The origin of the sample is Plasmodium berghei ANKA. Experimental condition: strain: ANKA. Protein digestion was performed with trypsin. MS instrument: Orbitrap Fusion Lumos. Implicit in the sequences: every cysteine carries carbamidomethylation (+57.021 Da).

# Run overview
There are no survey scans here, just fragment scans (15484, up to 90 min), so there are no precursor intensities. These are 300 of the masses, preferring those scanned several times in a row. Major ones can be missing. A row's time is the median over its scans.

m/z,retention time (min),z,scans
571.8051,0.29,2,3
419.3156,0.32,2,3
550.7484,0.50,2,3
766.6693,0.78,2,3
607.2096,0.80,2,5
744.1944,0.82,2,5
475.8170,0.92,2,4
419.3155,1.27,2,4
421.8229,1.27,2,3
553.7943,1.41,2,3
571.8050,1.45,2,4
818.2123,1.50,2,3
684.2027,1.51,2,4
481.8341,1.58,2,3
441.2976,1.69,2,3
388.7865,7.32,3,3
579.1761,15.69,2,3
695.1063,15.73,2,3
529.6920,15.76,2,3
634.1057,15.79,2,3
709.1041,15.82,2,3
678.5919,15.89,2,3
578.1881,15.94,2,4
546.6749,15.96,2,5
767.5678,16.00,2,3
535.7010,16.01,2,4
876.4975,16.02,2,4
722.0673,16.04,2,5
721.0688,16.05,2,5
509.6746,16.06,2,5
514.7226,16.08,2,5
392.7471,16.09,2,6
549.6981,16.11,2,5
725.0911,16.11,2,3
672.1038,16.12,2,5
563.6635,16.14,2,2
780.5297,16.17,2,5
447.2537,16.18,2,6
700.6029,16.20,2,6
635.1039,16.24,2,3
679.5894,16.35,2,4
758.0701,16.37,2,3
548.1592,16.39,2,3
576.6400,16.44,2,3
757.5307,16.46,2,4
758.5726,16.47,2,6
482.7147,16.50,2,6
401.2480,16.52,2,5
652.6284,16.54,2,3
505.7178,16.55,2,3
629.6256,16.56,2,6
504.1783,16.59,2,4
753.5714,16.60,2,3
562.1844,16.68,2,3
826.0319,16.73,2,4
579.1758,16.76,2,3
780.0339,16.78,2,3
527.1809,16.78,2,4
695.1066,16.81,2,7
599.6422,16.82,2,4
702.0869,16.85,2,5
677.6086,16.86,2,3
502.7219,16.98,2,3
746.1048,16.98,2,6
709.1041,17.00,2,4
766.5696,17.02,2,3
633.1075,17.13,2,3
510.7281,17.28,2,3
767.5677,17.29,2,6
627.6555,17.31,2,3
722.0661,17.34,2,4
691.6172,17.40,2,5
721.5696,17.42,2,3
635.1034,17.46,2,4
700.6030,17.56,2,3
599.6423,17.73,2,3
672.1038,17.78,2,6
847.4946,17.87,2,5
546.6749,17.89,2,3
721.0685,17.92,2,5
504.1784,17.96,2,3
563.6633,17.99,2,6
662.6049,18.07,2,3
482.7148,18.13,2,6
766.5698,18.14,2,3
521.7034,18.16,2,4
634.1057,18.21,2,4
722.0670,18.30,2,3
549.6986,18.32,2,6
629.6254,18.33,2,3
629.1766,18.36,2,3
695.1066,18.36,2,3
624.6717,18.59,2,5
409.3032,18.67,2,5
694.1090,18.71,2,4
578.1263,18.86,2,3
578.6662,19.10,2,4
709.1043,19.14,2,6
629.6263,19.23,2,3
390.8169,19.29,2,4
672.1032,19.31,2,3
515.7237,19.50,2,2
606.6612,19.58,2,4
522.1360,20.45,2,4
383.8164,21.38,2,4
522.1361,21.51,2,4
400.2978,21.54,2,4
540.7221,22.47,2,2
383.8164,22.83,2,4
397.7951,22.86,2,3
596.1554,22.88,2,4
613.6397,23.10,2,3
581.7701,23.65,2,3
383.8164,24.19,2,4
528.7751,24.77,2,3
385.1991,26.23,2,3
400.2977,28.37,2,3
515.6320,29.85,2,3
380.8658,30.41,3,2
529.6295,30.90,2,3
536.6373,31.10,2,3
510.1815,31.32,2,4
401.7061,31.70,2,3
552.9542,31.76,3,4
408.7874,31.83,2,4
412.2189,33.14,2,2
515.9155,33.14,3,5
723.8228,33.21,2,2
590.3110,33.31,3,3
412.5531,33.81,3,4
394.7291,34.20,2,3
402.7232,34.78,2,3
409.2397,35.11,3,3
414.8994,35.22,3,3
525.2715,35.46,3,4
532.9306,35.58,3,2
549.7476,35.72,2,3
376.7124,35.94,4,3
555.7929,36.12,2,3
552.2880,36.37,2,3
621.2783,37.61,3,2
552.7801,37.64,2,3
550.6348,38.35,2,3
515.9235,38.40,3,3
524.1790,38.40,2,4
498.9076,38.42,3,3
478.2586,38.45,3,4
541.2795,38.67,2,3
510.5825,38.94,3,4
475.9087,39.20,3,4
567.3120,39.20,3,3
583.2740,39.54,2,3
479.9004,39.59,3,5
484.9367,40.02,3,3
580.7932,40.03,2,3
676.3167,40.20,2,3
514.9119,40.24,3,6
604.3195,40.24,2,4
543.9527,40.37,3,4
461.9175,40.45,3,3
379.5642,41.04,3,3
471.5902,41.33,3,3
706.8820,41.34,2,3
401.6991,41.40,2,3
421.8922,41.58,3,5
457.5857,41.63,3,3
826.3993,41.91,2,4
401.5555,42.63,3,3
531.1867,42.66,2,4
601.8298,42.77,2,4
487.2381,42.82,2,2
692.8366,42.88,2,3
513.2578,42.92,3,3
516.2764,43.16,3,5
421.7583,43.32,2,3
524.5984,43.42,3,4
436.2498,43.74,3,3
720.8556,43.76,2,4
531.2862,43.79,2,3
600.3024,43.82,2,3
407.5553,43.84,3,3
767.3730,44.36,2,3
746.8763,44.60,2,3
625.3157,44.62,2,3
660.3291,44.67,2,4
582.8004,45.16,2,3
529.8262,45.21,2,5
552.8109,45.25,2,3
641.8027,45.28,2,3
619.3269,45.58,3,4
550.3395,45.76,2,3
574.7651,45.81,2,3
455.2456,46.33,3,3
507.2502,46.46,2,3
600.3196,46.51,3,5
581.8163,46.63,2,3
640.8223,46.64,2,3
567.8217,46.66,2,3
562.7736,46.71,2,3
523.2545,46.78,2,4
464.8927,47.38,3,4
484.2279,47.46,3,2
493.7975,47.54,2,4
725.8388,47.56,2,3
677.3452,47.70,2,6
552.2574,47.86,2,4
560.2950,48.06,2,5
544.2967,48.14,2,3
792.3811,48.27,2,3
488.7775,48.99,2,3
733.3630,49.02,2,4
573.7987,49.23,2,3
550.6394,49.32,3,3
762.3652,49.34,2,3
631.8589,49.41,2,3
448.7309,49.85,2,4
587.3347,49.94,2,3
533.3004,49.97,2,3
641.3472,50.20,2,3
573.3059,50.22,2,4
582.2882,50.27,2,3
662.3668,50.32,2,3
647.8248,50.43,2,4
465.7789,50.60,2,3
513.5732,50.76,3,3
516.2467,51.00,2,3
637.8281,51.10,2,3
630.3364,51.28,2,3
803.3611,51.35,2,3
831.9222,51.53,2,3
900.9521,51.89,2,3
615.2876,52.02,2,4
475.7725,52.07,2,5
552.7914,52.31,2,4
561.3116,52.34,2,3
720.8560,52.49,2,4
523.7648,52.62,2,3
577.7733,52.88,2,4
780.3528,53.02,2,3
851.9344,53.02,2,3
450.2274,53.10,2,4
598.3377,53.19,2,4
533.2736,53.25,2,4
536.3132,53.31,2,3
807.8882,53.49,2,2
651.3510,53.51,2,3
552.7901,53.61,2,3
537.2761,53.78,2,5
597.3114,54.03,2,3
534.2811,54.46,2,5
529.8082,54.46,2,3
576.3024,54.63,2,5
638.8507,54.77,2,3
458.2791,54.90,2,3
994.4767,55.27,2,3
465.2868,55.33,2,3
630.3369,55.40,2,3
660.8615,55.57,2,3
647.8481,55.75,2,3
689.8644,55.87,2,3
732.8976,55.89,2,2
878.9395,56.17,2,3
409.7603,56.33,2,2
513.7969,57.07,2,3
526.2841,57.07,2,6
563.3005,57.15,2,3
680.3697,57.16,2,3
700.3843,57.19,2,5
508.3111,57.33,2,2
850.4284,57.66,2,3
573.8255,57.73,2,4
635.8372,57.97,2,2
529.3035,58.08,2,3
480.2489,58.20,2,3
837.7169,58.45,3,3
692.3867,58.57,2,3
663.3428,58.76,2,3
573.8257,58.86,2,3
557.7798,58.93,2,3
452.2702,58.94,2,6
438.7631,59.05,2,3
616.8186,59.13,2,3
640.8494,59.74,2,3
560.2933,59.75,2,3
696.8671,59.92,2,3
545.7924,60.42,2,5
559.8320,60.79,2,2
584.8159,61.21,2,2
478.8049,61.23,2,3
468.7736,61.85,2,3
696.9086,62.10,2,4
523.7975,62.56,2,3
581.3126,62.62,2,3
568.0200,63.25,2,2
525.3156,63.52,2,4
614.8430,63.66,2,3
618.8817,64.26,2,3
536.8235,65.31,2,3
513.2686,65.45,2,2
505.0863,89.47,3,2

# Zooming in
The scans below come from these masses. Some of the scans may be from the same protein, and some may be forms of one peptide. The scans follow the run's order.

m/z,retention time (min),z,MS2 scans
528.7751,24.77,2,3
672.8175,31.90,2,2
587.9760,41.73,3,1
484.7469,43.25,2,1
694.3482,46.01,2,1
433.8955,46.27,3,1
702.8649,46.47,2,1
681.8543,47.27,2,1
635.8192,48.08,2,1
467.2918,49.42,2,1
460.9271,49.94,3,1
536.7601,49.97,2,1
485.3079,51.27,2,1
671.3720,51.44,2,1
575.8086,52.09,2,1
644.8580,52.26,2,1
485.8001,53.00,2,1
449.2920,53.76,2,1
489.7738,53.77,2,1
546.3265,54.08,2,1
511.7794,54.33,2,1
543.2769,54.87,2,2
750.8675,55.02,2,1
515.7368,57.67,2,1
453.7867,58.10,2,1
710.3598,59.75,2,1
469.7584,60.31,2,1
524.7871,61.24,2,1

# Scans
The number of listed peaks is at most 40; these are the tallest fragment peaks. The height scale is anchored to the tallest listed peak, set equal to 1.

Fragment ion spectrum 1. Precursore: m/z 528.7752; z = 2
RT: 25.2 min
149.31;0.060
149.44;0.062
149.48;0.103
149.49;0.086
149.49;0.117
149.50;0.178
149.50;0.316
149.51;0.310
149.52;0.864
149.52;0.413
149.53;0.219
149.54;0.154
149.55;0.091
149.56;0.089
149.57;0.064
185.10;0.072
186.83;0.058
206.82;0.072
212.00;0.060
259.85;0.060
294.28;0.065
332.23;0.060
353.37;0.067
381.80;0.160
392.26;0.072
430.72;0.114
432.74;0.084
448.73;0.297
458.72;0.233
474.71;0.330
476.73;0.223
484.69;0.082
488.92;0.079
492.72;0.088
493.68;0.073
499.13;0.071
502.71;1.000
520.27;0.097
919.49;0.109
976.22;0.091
Peak assignments:
  332.23 y3+
  919.49 y8+
Call: HNDETKKGK (35%); alternatively something else (65%)
From: Chloroquine resistance marker protein (PBANKA_1356800, A0A509AT10), if the peptide is right

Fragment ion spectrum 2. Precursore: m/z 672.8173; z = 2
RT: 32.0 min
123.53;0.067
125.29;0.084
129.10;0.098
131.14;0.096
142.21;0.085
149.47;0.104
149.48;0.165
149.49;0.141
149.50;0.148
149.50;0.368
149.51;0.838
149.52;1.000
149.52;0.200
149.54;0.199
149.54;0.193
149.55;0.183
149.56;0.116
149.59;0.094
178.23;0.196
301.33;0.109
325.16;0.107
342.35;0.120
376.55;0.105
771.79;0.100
Peak assignments: none made
Call: unassigned

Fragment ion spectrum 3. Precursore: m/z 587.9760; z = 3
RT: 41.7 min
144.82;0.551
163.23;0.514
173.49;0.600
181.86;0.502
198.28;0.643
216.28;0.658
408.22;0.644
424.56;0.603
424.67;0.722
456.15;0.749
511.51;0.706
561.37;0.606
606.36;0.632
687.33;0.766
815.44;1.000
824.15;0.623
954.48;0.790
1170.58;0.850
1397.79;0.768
Peak assignments:
  408.22 y7++
  687.33 b6+
  815.44 y7+
Call: KDEINSFLSQNPNKK (60%); alternatively something else (40%)
From: Phosphodiesterase (PBANKA_0607900, A0A509AHA2), if the peptide is right

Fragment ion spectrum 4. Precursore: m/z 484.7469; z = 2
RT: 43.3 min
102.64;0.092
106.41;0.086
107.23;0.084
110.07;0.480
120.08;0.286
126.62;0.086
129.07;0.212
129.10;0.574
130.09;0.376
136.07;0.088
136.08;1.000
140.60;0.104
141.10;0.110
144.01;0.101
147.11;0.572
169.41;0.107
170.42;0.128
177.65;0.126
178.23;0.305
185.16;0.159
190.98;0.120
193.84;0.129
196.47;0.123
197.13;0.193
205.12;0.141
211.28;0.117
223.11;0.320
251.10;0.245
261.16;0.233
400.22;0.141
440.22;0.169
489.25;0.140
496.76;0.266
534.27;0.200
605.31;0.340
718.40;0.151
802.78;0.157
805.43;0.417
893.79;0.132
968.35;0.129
Peak assignments:
  129.10 y1-H2O+
  130.09 y1-NH3+
  136.08 immonium Y
  147.11 y1+
  223.11 a2+
  251.10 b2+
  261.16 y2+
  534.27 y4+
  605.31 y5+
  718.40 y6+
  805.43 y7+
Call: YSLACINK (99%)
From: phosphatidate phosphatase (PBANKA_0401800, A0A509AHH5)

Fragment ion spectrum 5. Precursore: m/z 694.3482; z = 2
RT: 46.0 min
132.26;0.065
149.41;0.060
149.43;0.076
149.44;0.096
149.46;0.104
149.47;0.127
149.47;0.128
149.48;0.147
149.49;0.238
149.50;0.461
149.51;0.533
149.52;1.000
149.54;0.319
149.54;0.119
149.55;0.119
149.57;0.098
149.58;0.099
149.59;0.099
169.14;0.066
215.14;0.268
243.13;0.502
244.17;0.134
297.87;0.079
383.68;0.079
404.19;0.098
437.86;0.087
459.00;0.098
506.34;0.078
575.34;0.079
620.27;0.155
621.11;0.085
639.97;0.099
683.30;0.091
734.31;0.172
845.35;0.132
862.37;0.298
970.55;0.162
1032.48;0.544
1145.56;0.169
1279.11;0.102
Peak assignments:
  215.14 a2+
  243.13 b2+
  244.17 y2+
  404.19 y3+
  620.27 y5+
  734.31 y6+
  845.35 y7-NH3+
  862.37 y7+
  1032.48 y9+
  1145.56 y10+
Call: IEIGIQNSECPK (99%)
From: Uncharacterized protein (PBANKA_0806700, A0A509AND4)

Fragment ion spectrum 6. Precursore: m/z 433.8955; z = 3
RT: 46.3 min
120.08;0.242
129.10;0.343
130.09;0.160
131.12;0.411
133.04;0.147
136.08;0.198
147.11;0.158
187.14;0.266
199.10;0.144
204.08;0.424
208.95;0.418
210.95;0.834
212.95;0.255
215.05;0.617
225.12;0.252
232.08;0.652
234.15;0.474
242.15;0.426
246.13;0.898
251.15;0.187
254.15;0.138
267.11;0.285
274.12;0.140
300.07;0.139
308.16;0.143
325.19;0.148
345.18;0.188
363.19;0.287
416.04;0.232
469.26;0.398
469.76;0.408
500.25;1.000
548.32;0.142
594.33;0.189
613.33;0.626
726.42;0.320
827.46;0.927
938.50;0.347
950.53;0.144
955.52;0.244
Peak assignments:
  129.10 y1-H2O+
  130.09 y1-NH3+
  133.04 immonium C(cam)
  147.11 y1+
  204.08 a2+
  232.08 b2+
  234.15 y2+
  242.15 internal-LQ
  246.13 internal-CL-CO
  251.15 internal-LH
  267.11 internal-HE
  274.12 internal-CL
  345.18 y3-H2O+
  363.19 y3+
  469.26 y8-H2O++
  469.76 y8-NH3++
  500.25 y4+
  613.33 y5+
  726.42 y6+
  827.46 y7+
  938.50 y8-NH3+
  955.52 y8+
Call: ACLQTLLHESK (99%)
From: Uncharacterized protein (PBANKA_0807900, A0A509AIE0)

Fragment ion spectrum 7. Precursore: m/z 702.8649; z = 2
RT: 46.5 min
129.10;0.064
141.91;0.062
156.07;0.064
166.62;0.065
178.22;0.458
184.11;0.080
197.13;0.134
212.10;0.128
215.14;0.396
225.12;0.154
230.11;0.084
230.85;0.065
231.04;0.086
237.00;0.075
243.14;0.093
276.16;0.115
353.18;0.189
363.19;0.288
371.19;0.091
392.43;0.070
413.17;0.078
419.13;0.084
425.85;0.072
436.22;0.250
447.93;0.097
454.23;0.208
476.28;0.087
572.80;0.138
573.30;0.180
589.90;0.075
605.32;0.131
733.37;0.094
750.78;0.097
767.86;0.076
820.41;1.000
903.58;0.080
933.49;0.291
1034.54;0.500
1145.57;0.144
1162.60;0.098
Peak assignments:
  129.10 y1-H2O+
  212.10 internal-QT-H2O
  215.14 a2+
  225.12 b2-H2O+
  230.11 internal-QT
  243.14 b2+
  276.16 y2+
  353.18 b3-H2O+
  363.19 y3+
  371.19 b3+
  454.23 b4-H2O+
  476.28 y4+
  572.80 y10-H2O++
  573.30 y10-H2O++ isotope
  605.32 y5+
  733.37 y6+
  820.41 y7+
  933.49 y8+
  1034.54 y9+
  1145.57 y10-NH3+
  1162.60 y10+
Call: EIQTISQEISEK (99%)
From: phosphatidate phosphatase (PBANKA_0401800, A0A509AHH5)

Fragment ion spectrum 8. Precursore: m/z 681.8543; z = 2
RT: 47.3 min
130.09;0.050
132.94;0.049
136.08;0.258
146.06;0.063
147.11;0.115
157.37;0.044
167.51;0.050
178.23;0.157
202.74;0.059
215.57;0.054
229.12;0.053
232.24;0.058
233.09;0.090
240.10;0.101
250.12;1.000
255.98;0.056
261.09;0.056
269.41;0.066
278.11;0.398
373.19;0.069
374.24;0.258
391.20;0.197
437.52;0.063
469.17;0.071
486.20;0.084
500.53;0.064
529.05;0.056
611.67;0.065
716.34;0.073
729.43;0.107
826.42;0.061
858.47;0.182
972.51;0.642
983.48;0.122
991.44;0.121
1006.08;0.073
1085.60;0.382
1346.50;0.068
Peak assignments:
  130.09 y1-NH3+
  136.08 immonium Y
  147.11 y1+
  250.12 a2+
  261.09 b2-NH3+
  278.11 b2+
  373.19 b3-H2O+
  374.24 y3+
  391.20 b3+
  486.20 internal-NENQ
  729.43 y6+
  858.47 y7+
  972.51 y8+
  1085.60 y9+
Call: NYINENQINIK (99%)
From: RNA-binding protein, putative (PBANKA_0621400, A0A509AJU4)

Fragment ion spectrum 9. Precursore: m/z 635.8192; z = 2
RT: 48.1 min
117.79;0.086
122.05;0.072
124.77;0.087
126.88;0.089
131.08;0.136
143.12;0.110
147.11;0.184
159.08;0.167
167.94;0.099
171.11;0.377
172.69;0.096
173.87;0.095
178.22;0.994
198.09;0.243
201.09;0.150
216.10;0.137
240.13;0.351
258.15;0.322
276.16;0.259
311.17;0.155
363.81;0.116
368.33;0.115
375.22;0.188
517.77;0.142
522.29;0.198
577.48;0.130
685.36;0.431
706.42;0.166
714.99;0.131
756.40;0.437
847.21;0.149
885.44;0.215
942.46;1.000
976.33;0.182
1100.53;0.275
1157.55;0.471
Peak assignments:
  131.08 internal-SA-CO
  143.12 a2+
  147.11 y1+
  159.08 internal-SA
  171.11 b2+
  198.09 internal-GSA-H2O
  201.09 internal-EA
  216.10 internal-GSA
  240.13 b3-H2O+
  258.15 b3+
  276.16 y2+
  311.17 b4-H2O+
  375.22 y3+
  522.29 y4+
  685.36 y5+
  756.40 y6+
  885.44 y7+
  942.46 y8+
  1100.53 y10+
  1157.55 y11+
Call: LGSAGEAYFVEK (99%)
From: phosphatidate phosphatase (PBANKA_0401800, A0A509AHH5)

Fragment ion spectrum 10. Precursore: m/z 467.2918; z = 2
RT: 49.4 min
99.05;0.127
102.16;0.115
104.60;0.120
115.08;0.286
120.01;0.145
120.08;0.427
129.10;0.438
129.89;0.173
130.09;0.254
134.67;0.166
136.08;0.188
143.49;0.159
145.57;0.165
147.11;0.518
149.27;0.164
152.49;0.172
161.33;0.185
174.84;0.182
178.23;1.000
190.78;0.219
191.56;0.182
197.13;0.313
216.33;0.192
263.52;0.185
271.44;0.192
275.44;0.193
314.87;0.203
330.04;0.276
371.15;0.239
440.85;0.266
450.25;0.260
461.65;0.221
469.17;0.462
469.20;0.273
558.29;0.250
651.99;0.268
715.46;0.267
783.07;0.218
Peak assignments: none made
Call: none found

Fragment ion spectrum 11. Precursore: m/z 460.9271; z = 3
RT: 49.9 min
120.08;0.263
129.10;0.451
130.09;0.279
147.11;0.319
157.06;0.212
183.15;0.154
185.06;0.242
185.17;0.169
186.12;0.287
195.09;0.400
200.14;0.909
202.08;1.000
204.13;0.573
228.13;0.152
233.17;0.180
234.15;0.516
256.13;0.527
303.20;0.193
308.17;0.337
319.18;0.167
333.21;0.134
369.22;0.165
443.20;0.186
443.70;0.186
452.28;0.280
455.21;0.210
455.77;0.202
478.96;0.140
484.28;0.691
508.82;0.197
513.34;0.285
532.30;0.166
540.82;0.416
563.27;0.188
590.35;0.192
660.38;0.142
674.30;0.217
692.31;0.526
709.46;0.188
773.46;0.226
Peak assignments:
  129.10 y1-H2O+
  130.09 y1-NH3+
  147.11 y1+
  185.06 b2-NH3+
  186.12 y2-H2O+
  195.09 internal-GH
  202.08 b2+
  204.13 y2+
  303.20 y3+
  308.17 internal-LGH
  452.28 y9-CH4SO++
  455.21 internal-GHIM(+15.99)
  455.77 y8++
  484.28 y9++
  508.82 y10-CH4SO++
  513.34 y5+
  540.82 y10++
  590.35 y11++
  660.38 y6+
  709.46 y7-CH4SO+
  773.46 y7+
Call: SNVLGHIM(+15.99)PIVGK (99%)
From: phosphatidate phosphatase (PBANKA_0401800, A0A509AHH5)

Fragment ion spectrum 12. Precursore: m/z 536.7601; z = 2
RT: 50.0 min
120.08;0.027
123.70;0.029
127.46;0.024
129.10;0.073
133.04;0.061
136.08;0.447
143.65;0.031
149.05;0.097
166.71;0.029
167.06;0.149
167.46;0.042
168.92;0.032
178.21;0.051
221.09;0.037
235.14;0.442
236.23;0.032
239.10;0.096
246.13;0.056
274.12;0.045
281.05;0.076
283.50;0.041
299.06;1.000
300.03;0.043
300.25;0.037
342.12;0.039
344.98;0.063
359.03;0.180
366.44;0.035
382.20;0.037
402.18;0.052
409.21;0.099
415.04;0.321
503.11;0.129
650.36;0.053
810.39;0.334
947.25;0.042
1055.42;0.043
Peak assignments:
  120.08 immonium F
  129.10 y1-H2O+
  133.04 immonium C(cam)
  136.08 immonium Y
  235.14 a2+
  402.18 internal-CIQ
  409.21 y3+
  650.36 y5+
  810.39 y6+
Call: YVCIQFDK (90%)
From: Uncharacterized protein (PBANKA_0609700, A0A509ALY3)

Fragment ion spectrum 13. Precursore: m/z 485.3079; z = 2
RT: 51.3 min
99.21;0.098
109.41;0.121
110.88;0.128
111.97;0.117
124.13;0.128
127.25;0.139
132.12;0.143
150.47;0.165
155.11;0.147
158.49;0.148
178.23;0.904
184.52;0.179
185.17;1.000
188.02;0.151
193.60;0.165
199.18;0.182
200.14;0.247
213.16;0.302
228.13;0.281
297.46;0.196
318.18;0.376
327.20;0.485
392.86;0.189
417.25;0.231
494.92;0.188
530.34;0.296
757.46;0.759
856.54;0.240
Peak assignments:
  185.17 a2+
  200.14 internal-NI-CO
  213.16 b2+
  228.13 internal-NI
  318.18 y3+
  327.20 b3+
  417.25 y4+
  530.34 y5+
  757.46 y7+
  856.54 y8+
Call: IVNILVNGK (99%)
From: phosphatidate phosphatase (PBANKA_0401800, A0A509AHH5)

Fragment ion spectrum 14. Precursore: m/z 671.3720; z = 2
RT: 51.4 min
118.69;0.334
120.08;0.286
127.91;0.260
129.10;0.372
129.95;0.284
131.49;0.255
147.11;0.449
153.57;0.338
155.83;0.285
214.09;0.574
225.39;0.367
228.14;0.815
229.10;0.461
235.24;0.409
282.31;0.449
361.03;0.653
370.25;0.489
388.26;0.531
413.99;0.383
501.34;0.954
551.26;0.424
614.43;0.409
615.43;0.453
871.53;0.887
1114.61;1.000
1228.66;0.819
Peak assignments:
  129.10 y1-H2O+
  147.11 y1+
  228.14 b2+
  229.10 internal-NN
  370.25 y3-H2O+
  388.26 y3+
  501.34 y4+
  614.43 y5+
  871.53 y7+
  1114.61 y9+
  1228.66 y10+
Call: INNEEQIIQLK (99%)
From: Uncharacterized protein (PBANKA_0807900, A0A509AIE0)

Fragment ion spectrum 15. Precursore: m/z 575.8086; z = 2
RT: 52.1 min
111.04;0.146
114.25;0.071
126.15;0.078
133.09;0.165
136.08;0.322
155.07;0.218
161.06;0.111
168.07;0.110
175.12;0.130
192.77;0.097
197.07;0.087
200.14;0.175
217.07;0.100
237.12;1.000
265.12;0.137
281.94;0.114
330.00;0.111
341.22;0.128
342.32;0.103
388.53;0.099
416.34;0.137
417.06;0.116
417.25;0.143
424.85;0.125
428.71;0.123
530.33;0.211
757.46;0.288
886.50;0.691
Peak assignments:
  136.08 immonium Y
  175.12 y1+
  237.12 a2+
  265.12 b2+
  341.22 internal-NLI
  417.25 y3+
  530.33 y4+
  757.46 y6+
  886.50 y7+
Call: TYENLIIER (99%)
From: Uncharacterized protein (PBANKA_0807900, A0A509AIE0)

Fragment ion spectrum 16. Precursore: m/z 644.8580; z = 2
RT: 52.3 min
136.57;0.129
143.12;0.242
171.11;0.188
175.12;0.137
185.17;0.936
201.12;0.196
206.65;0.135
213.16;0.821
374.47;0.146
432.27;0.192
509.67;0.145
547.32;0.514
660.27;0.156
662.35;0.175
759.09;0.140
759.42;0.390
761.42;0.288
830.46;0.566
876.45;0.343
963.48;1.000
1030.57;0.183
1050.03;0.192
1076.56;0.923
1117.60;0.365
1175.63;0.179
Peak assignments:
  175.12 y1+
  185.17 a2+
  201.12 internal-IS
  213.16 b2+
  547.32 y5+
  662.35 y6+
  761.42 y7+
  876.45 y8+
  963.48 y9+
  1076.56 y10+
  1175.63 y11+
Call: IVISDVDGTITR (99%)
From: phosphatidate phosphatase (PBANKA_0401800, A0A509AHH5)

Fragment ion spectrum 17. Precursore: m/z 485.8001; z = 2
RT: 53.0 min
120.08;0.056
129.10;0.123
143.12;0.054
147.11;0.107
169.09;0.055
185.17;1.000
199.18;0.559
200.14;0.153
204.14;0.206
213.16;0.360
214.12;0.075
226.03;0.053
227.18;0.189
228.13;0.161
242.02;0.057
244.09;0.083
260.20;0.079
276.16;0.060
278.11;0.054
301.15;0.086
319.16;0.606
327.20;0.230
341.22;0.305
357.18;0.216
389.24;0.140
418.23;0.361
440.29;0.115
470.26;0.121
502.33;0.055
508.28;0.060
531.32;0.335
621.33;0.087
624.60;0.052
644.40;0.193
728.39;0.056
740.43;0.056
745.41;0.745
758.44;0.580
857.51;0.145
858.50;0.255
Against scan 13, this peptide measures about 0.98 Da heavier. The peaks in common include that scan's b2+ and b3+. Shifted by that mass: that scan's y3+ to 319.16, y4+ to 418.23, y5+ to 531.32, y7+ to 758.44, y8+ to 857.51.
Peak assignments:
  129.10 y1-H2O+
  147.11 y1+
  185.17 a2+
  199.18 internal-IL-CO
  200.14 internal-NI-CO
  204.14 y2+
  213.16 b2+
  214.12 internal-VN
  227.18 internal-IL
  228.13 internal-NI
  301.15 y3-H2O+
  319.16 y3+
  327.20 b3+
  341.22 internal-NIL
  418.23 y4+
  440.29 b4+
  531.32 y5+
  644.40 y6+
  758.44 y7+
  857.51 y8+
Call: IVNILVN(+0.98)GK (99%)
From: phosphatidate phosphatase (PBANKA_0401800, A0A509AHH5)

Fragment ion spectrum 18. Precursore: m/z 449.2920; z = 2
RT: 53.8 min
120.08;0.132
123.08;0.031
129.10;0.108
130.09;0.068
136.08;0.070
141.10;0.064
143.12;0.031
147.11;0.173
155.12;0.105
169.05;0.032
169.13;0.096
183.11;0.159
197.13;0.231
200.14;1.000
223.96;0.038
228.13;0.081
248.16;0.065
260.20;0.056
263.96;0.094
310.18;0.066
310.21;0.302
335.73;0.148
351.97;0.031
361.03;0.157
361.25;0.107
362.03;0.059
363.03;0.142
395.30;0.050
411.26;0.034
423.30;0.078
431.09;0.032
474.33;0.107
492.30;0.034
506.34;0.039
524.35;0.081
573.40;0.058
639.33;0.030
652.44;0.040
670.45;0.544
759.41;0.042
Peak assignments:
  129.10 y1-H2O+
  130.09 y1-NH3+
  147.11 y1+
  169.13 internal-PV-CO
  197.13 internal-PV
  200.14 a2+
  228.13 b2+
  248.16 y2+
  310.21 internal-IPV
  335.73 y6++
  361.25 y3+
  423.30 internal-IPVI
  474.33 y4+
  524.35 internal-PVILT
  573.40 y5+
  652.44 y6-H2O+
  670.45 y6+
Call: NIPVILTK (99%)
From: RNA-binding protein, putative (PBANKA_0621400, A0A509AJU4)

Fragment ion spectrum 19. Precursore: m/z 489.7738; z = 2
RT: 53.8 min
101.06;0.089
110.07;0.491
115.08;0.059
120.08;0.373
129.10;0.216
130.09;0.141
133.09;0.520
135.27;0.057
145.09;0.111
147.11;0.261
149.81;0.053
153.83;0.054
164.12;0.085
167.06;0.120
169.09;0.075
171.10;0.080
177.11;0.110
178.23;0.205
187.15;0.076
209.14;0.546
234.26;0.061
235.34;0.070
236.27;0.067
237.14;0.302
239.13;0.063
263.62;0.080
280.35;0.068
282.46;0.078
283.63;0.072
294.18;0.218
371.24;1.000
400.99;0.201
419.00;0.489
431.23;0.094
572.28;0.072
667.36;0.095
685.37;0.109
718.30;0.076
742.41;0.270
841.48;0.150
Peak assignments:
  110.07 immonium H
  120.08 immonium F
  129.10 y1-H2O+
  130.09 y1-NH3+
  147.11 y1+
  209.14 a2+
  237.14 b2+
  294.18 y2+
  572.28 b5+
  667.36 b6-H2O+
  685.37 b6+
  742.41 y6+
  841.48 y7+
Call: HVTFSLFK (99%)
From: Uncharacterized protein (PBANKA_0609700, A0A509ALY3)

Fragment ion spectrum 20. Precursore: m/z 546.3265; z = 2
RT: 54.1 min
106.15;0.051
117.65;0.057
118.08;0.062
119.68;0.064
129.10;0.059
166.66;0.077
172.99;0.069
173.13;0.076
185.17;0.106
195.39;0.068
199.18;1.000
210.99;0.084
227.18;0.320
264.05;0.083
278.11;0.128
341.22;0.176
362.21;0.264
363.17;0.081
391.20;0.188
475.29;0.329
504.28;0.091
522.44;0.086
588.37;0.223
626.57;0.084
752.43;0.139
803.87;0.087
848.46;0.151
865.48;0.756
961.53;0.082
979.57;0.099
Peak assignments:
  129.10 y1-H2O+
  199.18 a2+
  227.18 b2+
  278.11 internal-NY
  341.22 b3+
  362.21 y3+
  391.20 internal-INY
  475.29 y4+
  504.28 b4+
  588.37 y5+
  848.46 y7-NH3+
  865.48 y7+
  961.53 y8-NH3+
Call: LINYIINTK (95%)
From: Uncharacterized protein (PBANKA_0609700, A0A509ALY3)

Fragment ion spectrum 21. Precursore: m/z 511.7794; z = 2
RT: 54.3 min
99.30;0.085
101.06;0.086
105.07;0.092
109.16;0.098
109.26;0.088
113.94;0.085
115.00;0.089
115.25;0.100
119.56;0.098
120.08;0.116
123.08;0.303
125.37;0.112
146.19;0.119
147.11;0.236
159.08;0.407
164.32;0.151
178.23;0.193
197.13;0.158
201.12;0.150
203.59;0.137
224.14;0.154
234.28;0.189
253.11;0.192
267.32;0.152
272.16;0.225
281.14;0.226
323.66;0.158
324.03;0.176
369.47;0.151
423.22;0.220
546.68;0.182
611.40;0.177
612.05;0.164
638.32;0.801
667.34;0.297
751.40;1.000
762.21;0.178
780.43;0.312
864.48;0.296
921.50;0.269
Peak assignments:
  120.08 immonium F
  147.11 y1+
  159.08 b2+
  201.12 internal-LS
  272.16 b3+
  423.22 y3+
  638.32 y5+
  751.40 y6+
  864.48 y7+
  921.50 y8+
Call: TGILSQFEK (99%)
From: Chloroquine resistance marker protein (PBANKA_1356800, A0A509AT10)

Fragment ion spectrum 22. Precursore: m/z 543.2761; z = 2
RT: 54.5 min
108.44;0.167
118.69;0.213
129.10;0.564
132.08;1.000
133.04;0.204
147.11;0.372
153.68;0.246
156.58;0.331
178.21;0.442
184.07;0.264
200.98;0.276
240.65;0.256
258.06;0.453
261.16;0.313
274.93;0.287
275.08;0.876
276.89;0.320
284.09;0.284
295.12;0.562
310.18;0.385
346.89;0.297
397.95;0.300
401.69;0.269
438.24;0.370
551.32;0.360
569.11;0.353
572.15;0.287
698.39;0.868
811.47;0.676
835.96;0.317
Peak assignments:
  129.10 y1-H2O+
  133.04 immonium C(cam)
  147.11 y1+
  258.06 b2-NH3+
  275.08 b2+
  310.18 y2+
  438.24 y3+
  551.32 y4+
  698.39 y5+
  811.47 y6+
Call: NCLFLQYK (99%)
From: RNA-binding protein, putative (PBANKA_0621400, A0A509AJU4)

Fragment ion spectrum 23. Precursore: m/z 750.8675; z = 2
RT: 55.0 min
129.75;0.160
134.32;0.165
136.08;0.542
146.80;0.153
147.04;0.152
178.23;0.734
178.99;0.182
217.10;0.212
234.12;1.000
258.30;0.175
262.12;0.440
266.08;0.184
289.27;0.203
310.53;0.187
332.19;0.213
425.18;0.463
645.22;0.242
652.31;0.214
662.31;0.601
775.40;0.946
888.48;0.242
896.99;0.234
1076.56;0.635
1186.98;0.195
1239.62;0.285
Peak assignments:
  136.08 immonium Y
  234.12 a2+
  262.12 b2+
  332.19 y3+
  425.18 b3+
  662.31 y6+
  775.40 y7+
  888.48 y8+
  1076.56 y10+
  1239.62 y11+
Call: NFYSTIISDQGQK (99%)
From: RNA-binding protein, putative (PBANKA_0621400, A0A509AJU4)

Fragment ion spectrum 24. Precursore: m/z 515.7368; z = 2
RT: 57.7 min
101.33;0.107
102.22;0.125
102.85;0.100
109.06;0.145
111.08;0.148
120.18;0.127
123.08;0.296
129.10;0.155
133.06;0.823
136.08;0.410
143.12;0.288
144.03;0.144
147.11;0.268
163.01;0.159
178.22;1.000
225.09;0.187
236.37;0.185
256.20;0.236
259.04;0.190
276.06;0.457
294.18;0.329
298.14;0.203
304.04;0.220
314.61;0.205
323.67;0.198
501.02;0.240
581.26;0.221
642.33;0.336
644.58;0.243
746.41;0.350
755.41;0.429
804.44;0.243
Peak assignments:
  129.10 y1-H2O+
  147.11 y1+
  276.06 b2+
  294.18 y2+
  642.33 y5+
  755.41 y6+
Call: DCINSFFK (99%)
From: CCAAT-box DNA binding protein subunit B (PBANKA_0701700, A0A509AFL8)

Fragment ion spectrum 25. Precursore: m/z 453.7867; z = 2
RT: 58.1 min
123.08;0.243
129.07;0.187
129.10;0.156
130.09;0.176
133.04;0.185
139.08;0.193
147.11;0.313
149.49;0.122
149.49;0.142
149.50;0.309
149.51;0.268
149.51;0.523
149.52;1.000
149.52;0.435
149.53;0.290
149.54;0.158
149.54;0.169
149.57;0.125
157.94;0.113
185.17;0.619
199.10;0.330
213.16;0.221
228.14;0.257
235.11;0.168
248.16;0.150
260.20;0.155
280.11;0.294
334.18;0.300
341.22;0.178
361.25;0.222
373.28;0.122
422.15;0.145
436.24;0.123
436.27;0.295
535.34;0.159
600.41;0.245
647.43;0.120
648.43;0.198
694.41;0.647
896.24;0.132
Peak assignments:
  129.10 y1-H2O+
  130.09 y1-NH3+
  147.11 y1+
  185.17 a2+
  213.16 b2+
  248.16 y2+
  334.18 internal-SFV
  361.25 y3+
  694.41 y6+
Call: VLSFVITK (60%); alternatively something else (40%)
From: Chloroquine resistance marker protein (PBANKA_1356800, A0A509AT10), if the peptide is right

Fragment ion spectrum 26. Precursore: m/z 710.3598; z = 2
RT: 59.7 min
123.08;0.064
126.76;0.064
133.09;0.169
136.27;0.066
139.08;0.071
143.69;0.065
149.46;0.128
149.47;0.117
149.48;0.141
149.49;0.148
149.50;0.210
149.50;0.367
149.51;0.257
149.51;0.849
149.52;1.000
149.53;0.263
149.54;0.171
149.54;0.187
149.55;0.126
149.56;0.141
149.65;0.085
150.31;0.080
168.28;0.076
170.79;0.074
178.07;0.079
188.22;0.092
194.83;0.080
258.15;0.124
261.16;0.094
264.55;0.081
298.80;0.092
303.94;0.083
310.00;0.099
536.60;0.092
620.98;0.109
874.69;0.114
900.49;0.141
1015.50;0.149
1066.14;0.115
Peak assignments:
  258.15 b3+
  261.16 y2+
  900.49 y8+
  1015.50 y9+
Call: SGLFDSPINVENK (90%)
From: Zinc finger protein, putative (PBANKA_1011500, A0A509AN32)

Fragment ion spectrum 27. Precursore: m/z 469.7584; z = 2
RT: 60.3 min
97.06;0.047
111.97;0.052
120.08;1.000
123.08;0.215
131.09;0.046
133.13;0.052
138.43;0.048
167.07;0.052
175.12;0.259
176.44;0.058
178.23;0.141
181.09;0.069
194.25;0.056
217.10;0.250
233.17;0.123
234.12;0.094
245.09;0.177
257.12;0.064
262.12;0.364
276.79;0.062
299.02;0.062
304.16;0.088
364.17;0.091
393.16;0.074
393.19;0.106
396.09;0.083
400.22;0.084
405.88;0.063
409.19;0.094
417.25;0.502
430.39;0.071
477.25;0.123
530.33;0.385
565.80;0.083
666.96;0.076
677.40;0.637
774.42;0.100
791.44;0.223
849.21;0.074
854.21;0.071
Peak assignments:
  120.08 immonium F
  175.12 y1+
  234.12 a2+
  245.09 b2-NH3+
  262.12 b2+
  304.16 y2+
  400.22 y3-NH3+
  409.19 b3+
  417.25 y3+
  530.33 y4+
  677.40 y5+
  774.42 y6-NH3+
  791.44 y6+
Call: FNFIIER (99%)
From: Uncharacterized protein (PBANKA_0807900, A0A509AIE0)

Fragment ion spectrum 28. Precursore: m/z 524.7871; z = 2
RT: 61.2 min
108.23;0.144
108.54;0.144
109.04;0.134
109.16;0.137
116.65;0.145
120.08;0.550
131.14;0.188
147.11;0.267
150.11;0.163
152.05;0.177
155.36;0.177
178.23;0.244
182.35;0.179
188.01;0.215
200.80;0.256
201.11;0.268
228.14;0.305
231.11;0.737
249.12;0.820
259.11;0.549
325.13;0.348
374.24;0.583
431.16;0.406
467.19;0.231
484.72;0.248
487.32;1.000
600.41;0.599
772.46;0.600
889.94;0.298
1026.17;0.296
Peak assignments:
  120.08 immonium F
  147.11 y1+
  228.14 internal-IN
  249.12 a2+
  259.11 b2-H2O+
  374.24 y3+
  431.16 b4-H2O+
  487.32 y4+
  600.41 y5+
  772.46 y7+
Call: EFGDIINIK (99%)
From: RNA-binding protein, putative (PBANKA_0621400, A0A509AJU4)

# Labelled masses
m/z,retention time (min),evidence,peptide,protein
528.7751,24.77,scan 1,HNDETKKGK (only a guess),"Chloroquine resistance marker protein (A0A509AT10), if the peptide is right"
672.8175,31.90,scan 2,no label,-
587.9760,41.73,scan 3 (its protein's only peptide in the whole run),KDEINSFLSQNPNKK (uncertain),"Phosphodiesterase (A0A509AHA2), if the peptide is right (rests on one peptide)"
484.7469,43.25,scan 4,YSLACINK,phosphatidate phosphatase (A0A509AHH5)
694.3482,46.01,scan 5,IEIGIQNSECPK,Uncharacterized protein (A0A509AND4)
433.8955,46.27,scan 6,ACLQTLLHESK,Uncharacterized protein (A0A509AIE0)
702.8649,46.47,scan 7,EIQTISQEISEK,phosphatidate phosphatase (A0A509AHH5)
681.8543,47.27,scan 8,NYINENQINIK,"RNA-binding protein, putative (A0A509AJU4)"
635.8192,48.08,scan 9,LGSAGEAYFVEK,phosphatidate phosphatase (A0A509AHH5)
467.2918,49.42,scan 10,no label,-
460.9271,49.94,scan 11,SNVLGHIM(+15.99)PIVGK,phosphatidate phosphatase (A0A509AHH5)
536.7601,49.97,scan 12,YVCIQFDK,Uncharacterized protein (A0A509ALY3)
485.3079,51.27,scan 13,IVNILVNGK,phosphatidate phosphatase (A0A509AHH5)
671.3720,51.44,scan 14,INNEEQIIQLK,Uncharacterized protein (A0A509AIE0)
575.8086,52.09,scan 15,TYENLIIER,Uncharacterized protein (A0A509AIE0)
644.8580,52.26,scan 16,IVISDVDGTITR,phosphatidate phosphatase (A0A509AHH5)
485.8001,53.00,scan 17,IVNILVN(+0.98)GK,phosphatidate phosphatase (A0A509AHH5)
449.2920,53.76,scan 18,NIPVILTK,"RNA-binding protein, putative (A0A509AJU4)"
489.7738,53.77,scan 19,HVTFSLFK,Uncharacterized protein (A0A509ALY3)
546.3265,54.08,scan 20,LINYIINTK,Uncharacterized protein (A0A509ALY3)
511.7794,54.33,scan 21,TGILSQFEK,Chloroquine resistance marker protein (A0A509AT10)
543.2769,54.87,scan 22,NCLFLQYK,"RNA-binding protein, putative (A0A509AJU4)"
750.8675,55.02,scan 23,NFYSTIISDQGQK,"RNA-binding protein, putative (A0A509AJU4)"
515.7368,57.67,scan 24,DCINSFFK,CCAAT-box DNA binding protein subunit B (A0A509AFL8)
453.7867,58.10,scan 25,VLSFVITK (uncertain),"Chloroquine resistance marker protein (A0A509AT10), if the peptide is right"
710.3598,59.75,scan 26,SGLFDSPINVENK,"Zinc finger protein, putative (A0A509AN32)"
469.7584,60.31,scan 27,FNFIIER,Uncharacterized protein (A0A509AIE0)
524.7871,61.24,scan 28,EFGDIINIK,"RNA-binding protein, putative (A0A509AJU4)"

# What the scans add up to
- Scans 4, 7, 9, 11, 13, 16 and 17: 6 peptides of phosphatidate phosphatase (PBANKA_0401800, A0A509AHH5). These scans cover residues 68-76, 84-95, 235-246, 387-394 and 879-903 of its 1093 residues.
- Scans 6, 14, 15 and 27: 4 peptides of Uncharacterized protein (PBANKA_0807900, A0A509AIE0). These scans cover residues 943-951, 1065-1075, 2010-2020 and 2146-2152 of its 2840 residues.
- Scans 8, 18, 22, 23 and 28: 5 peptides of RNA-binding protein, putative (PBANKA_0621400, A0A509AJU4). These scans cover residues 233-245, 254-264, 764-772, 778-785 and 1090-1097 of its 1132 residues.
- Scans 12, 19 and 20: 3 peptides of Uncharacterized protein (PBANKA_0609700, A0A509ALY3). These scans cover residues 547-554, 657-664 and 1074-1082 of its 1451 residues.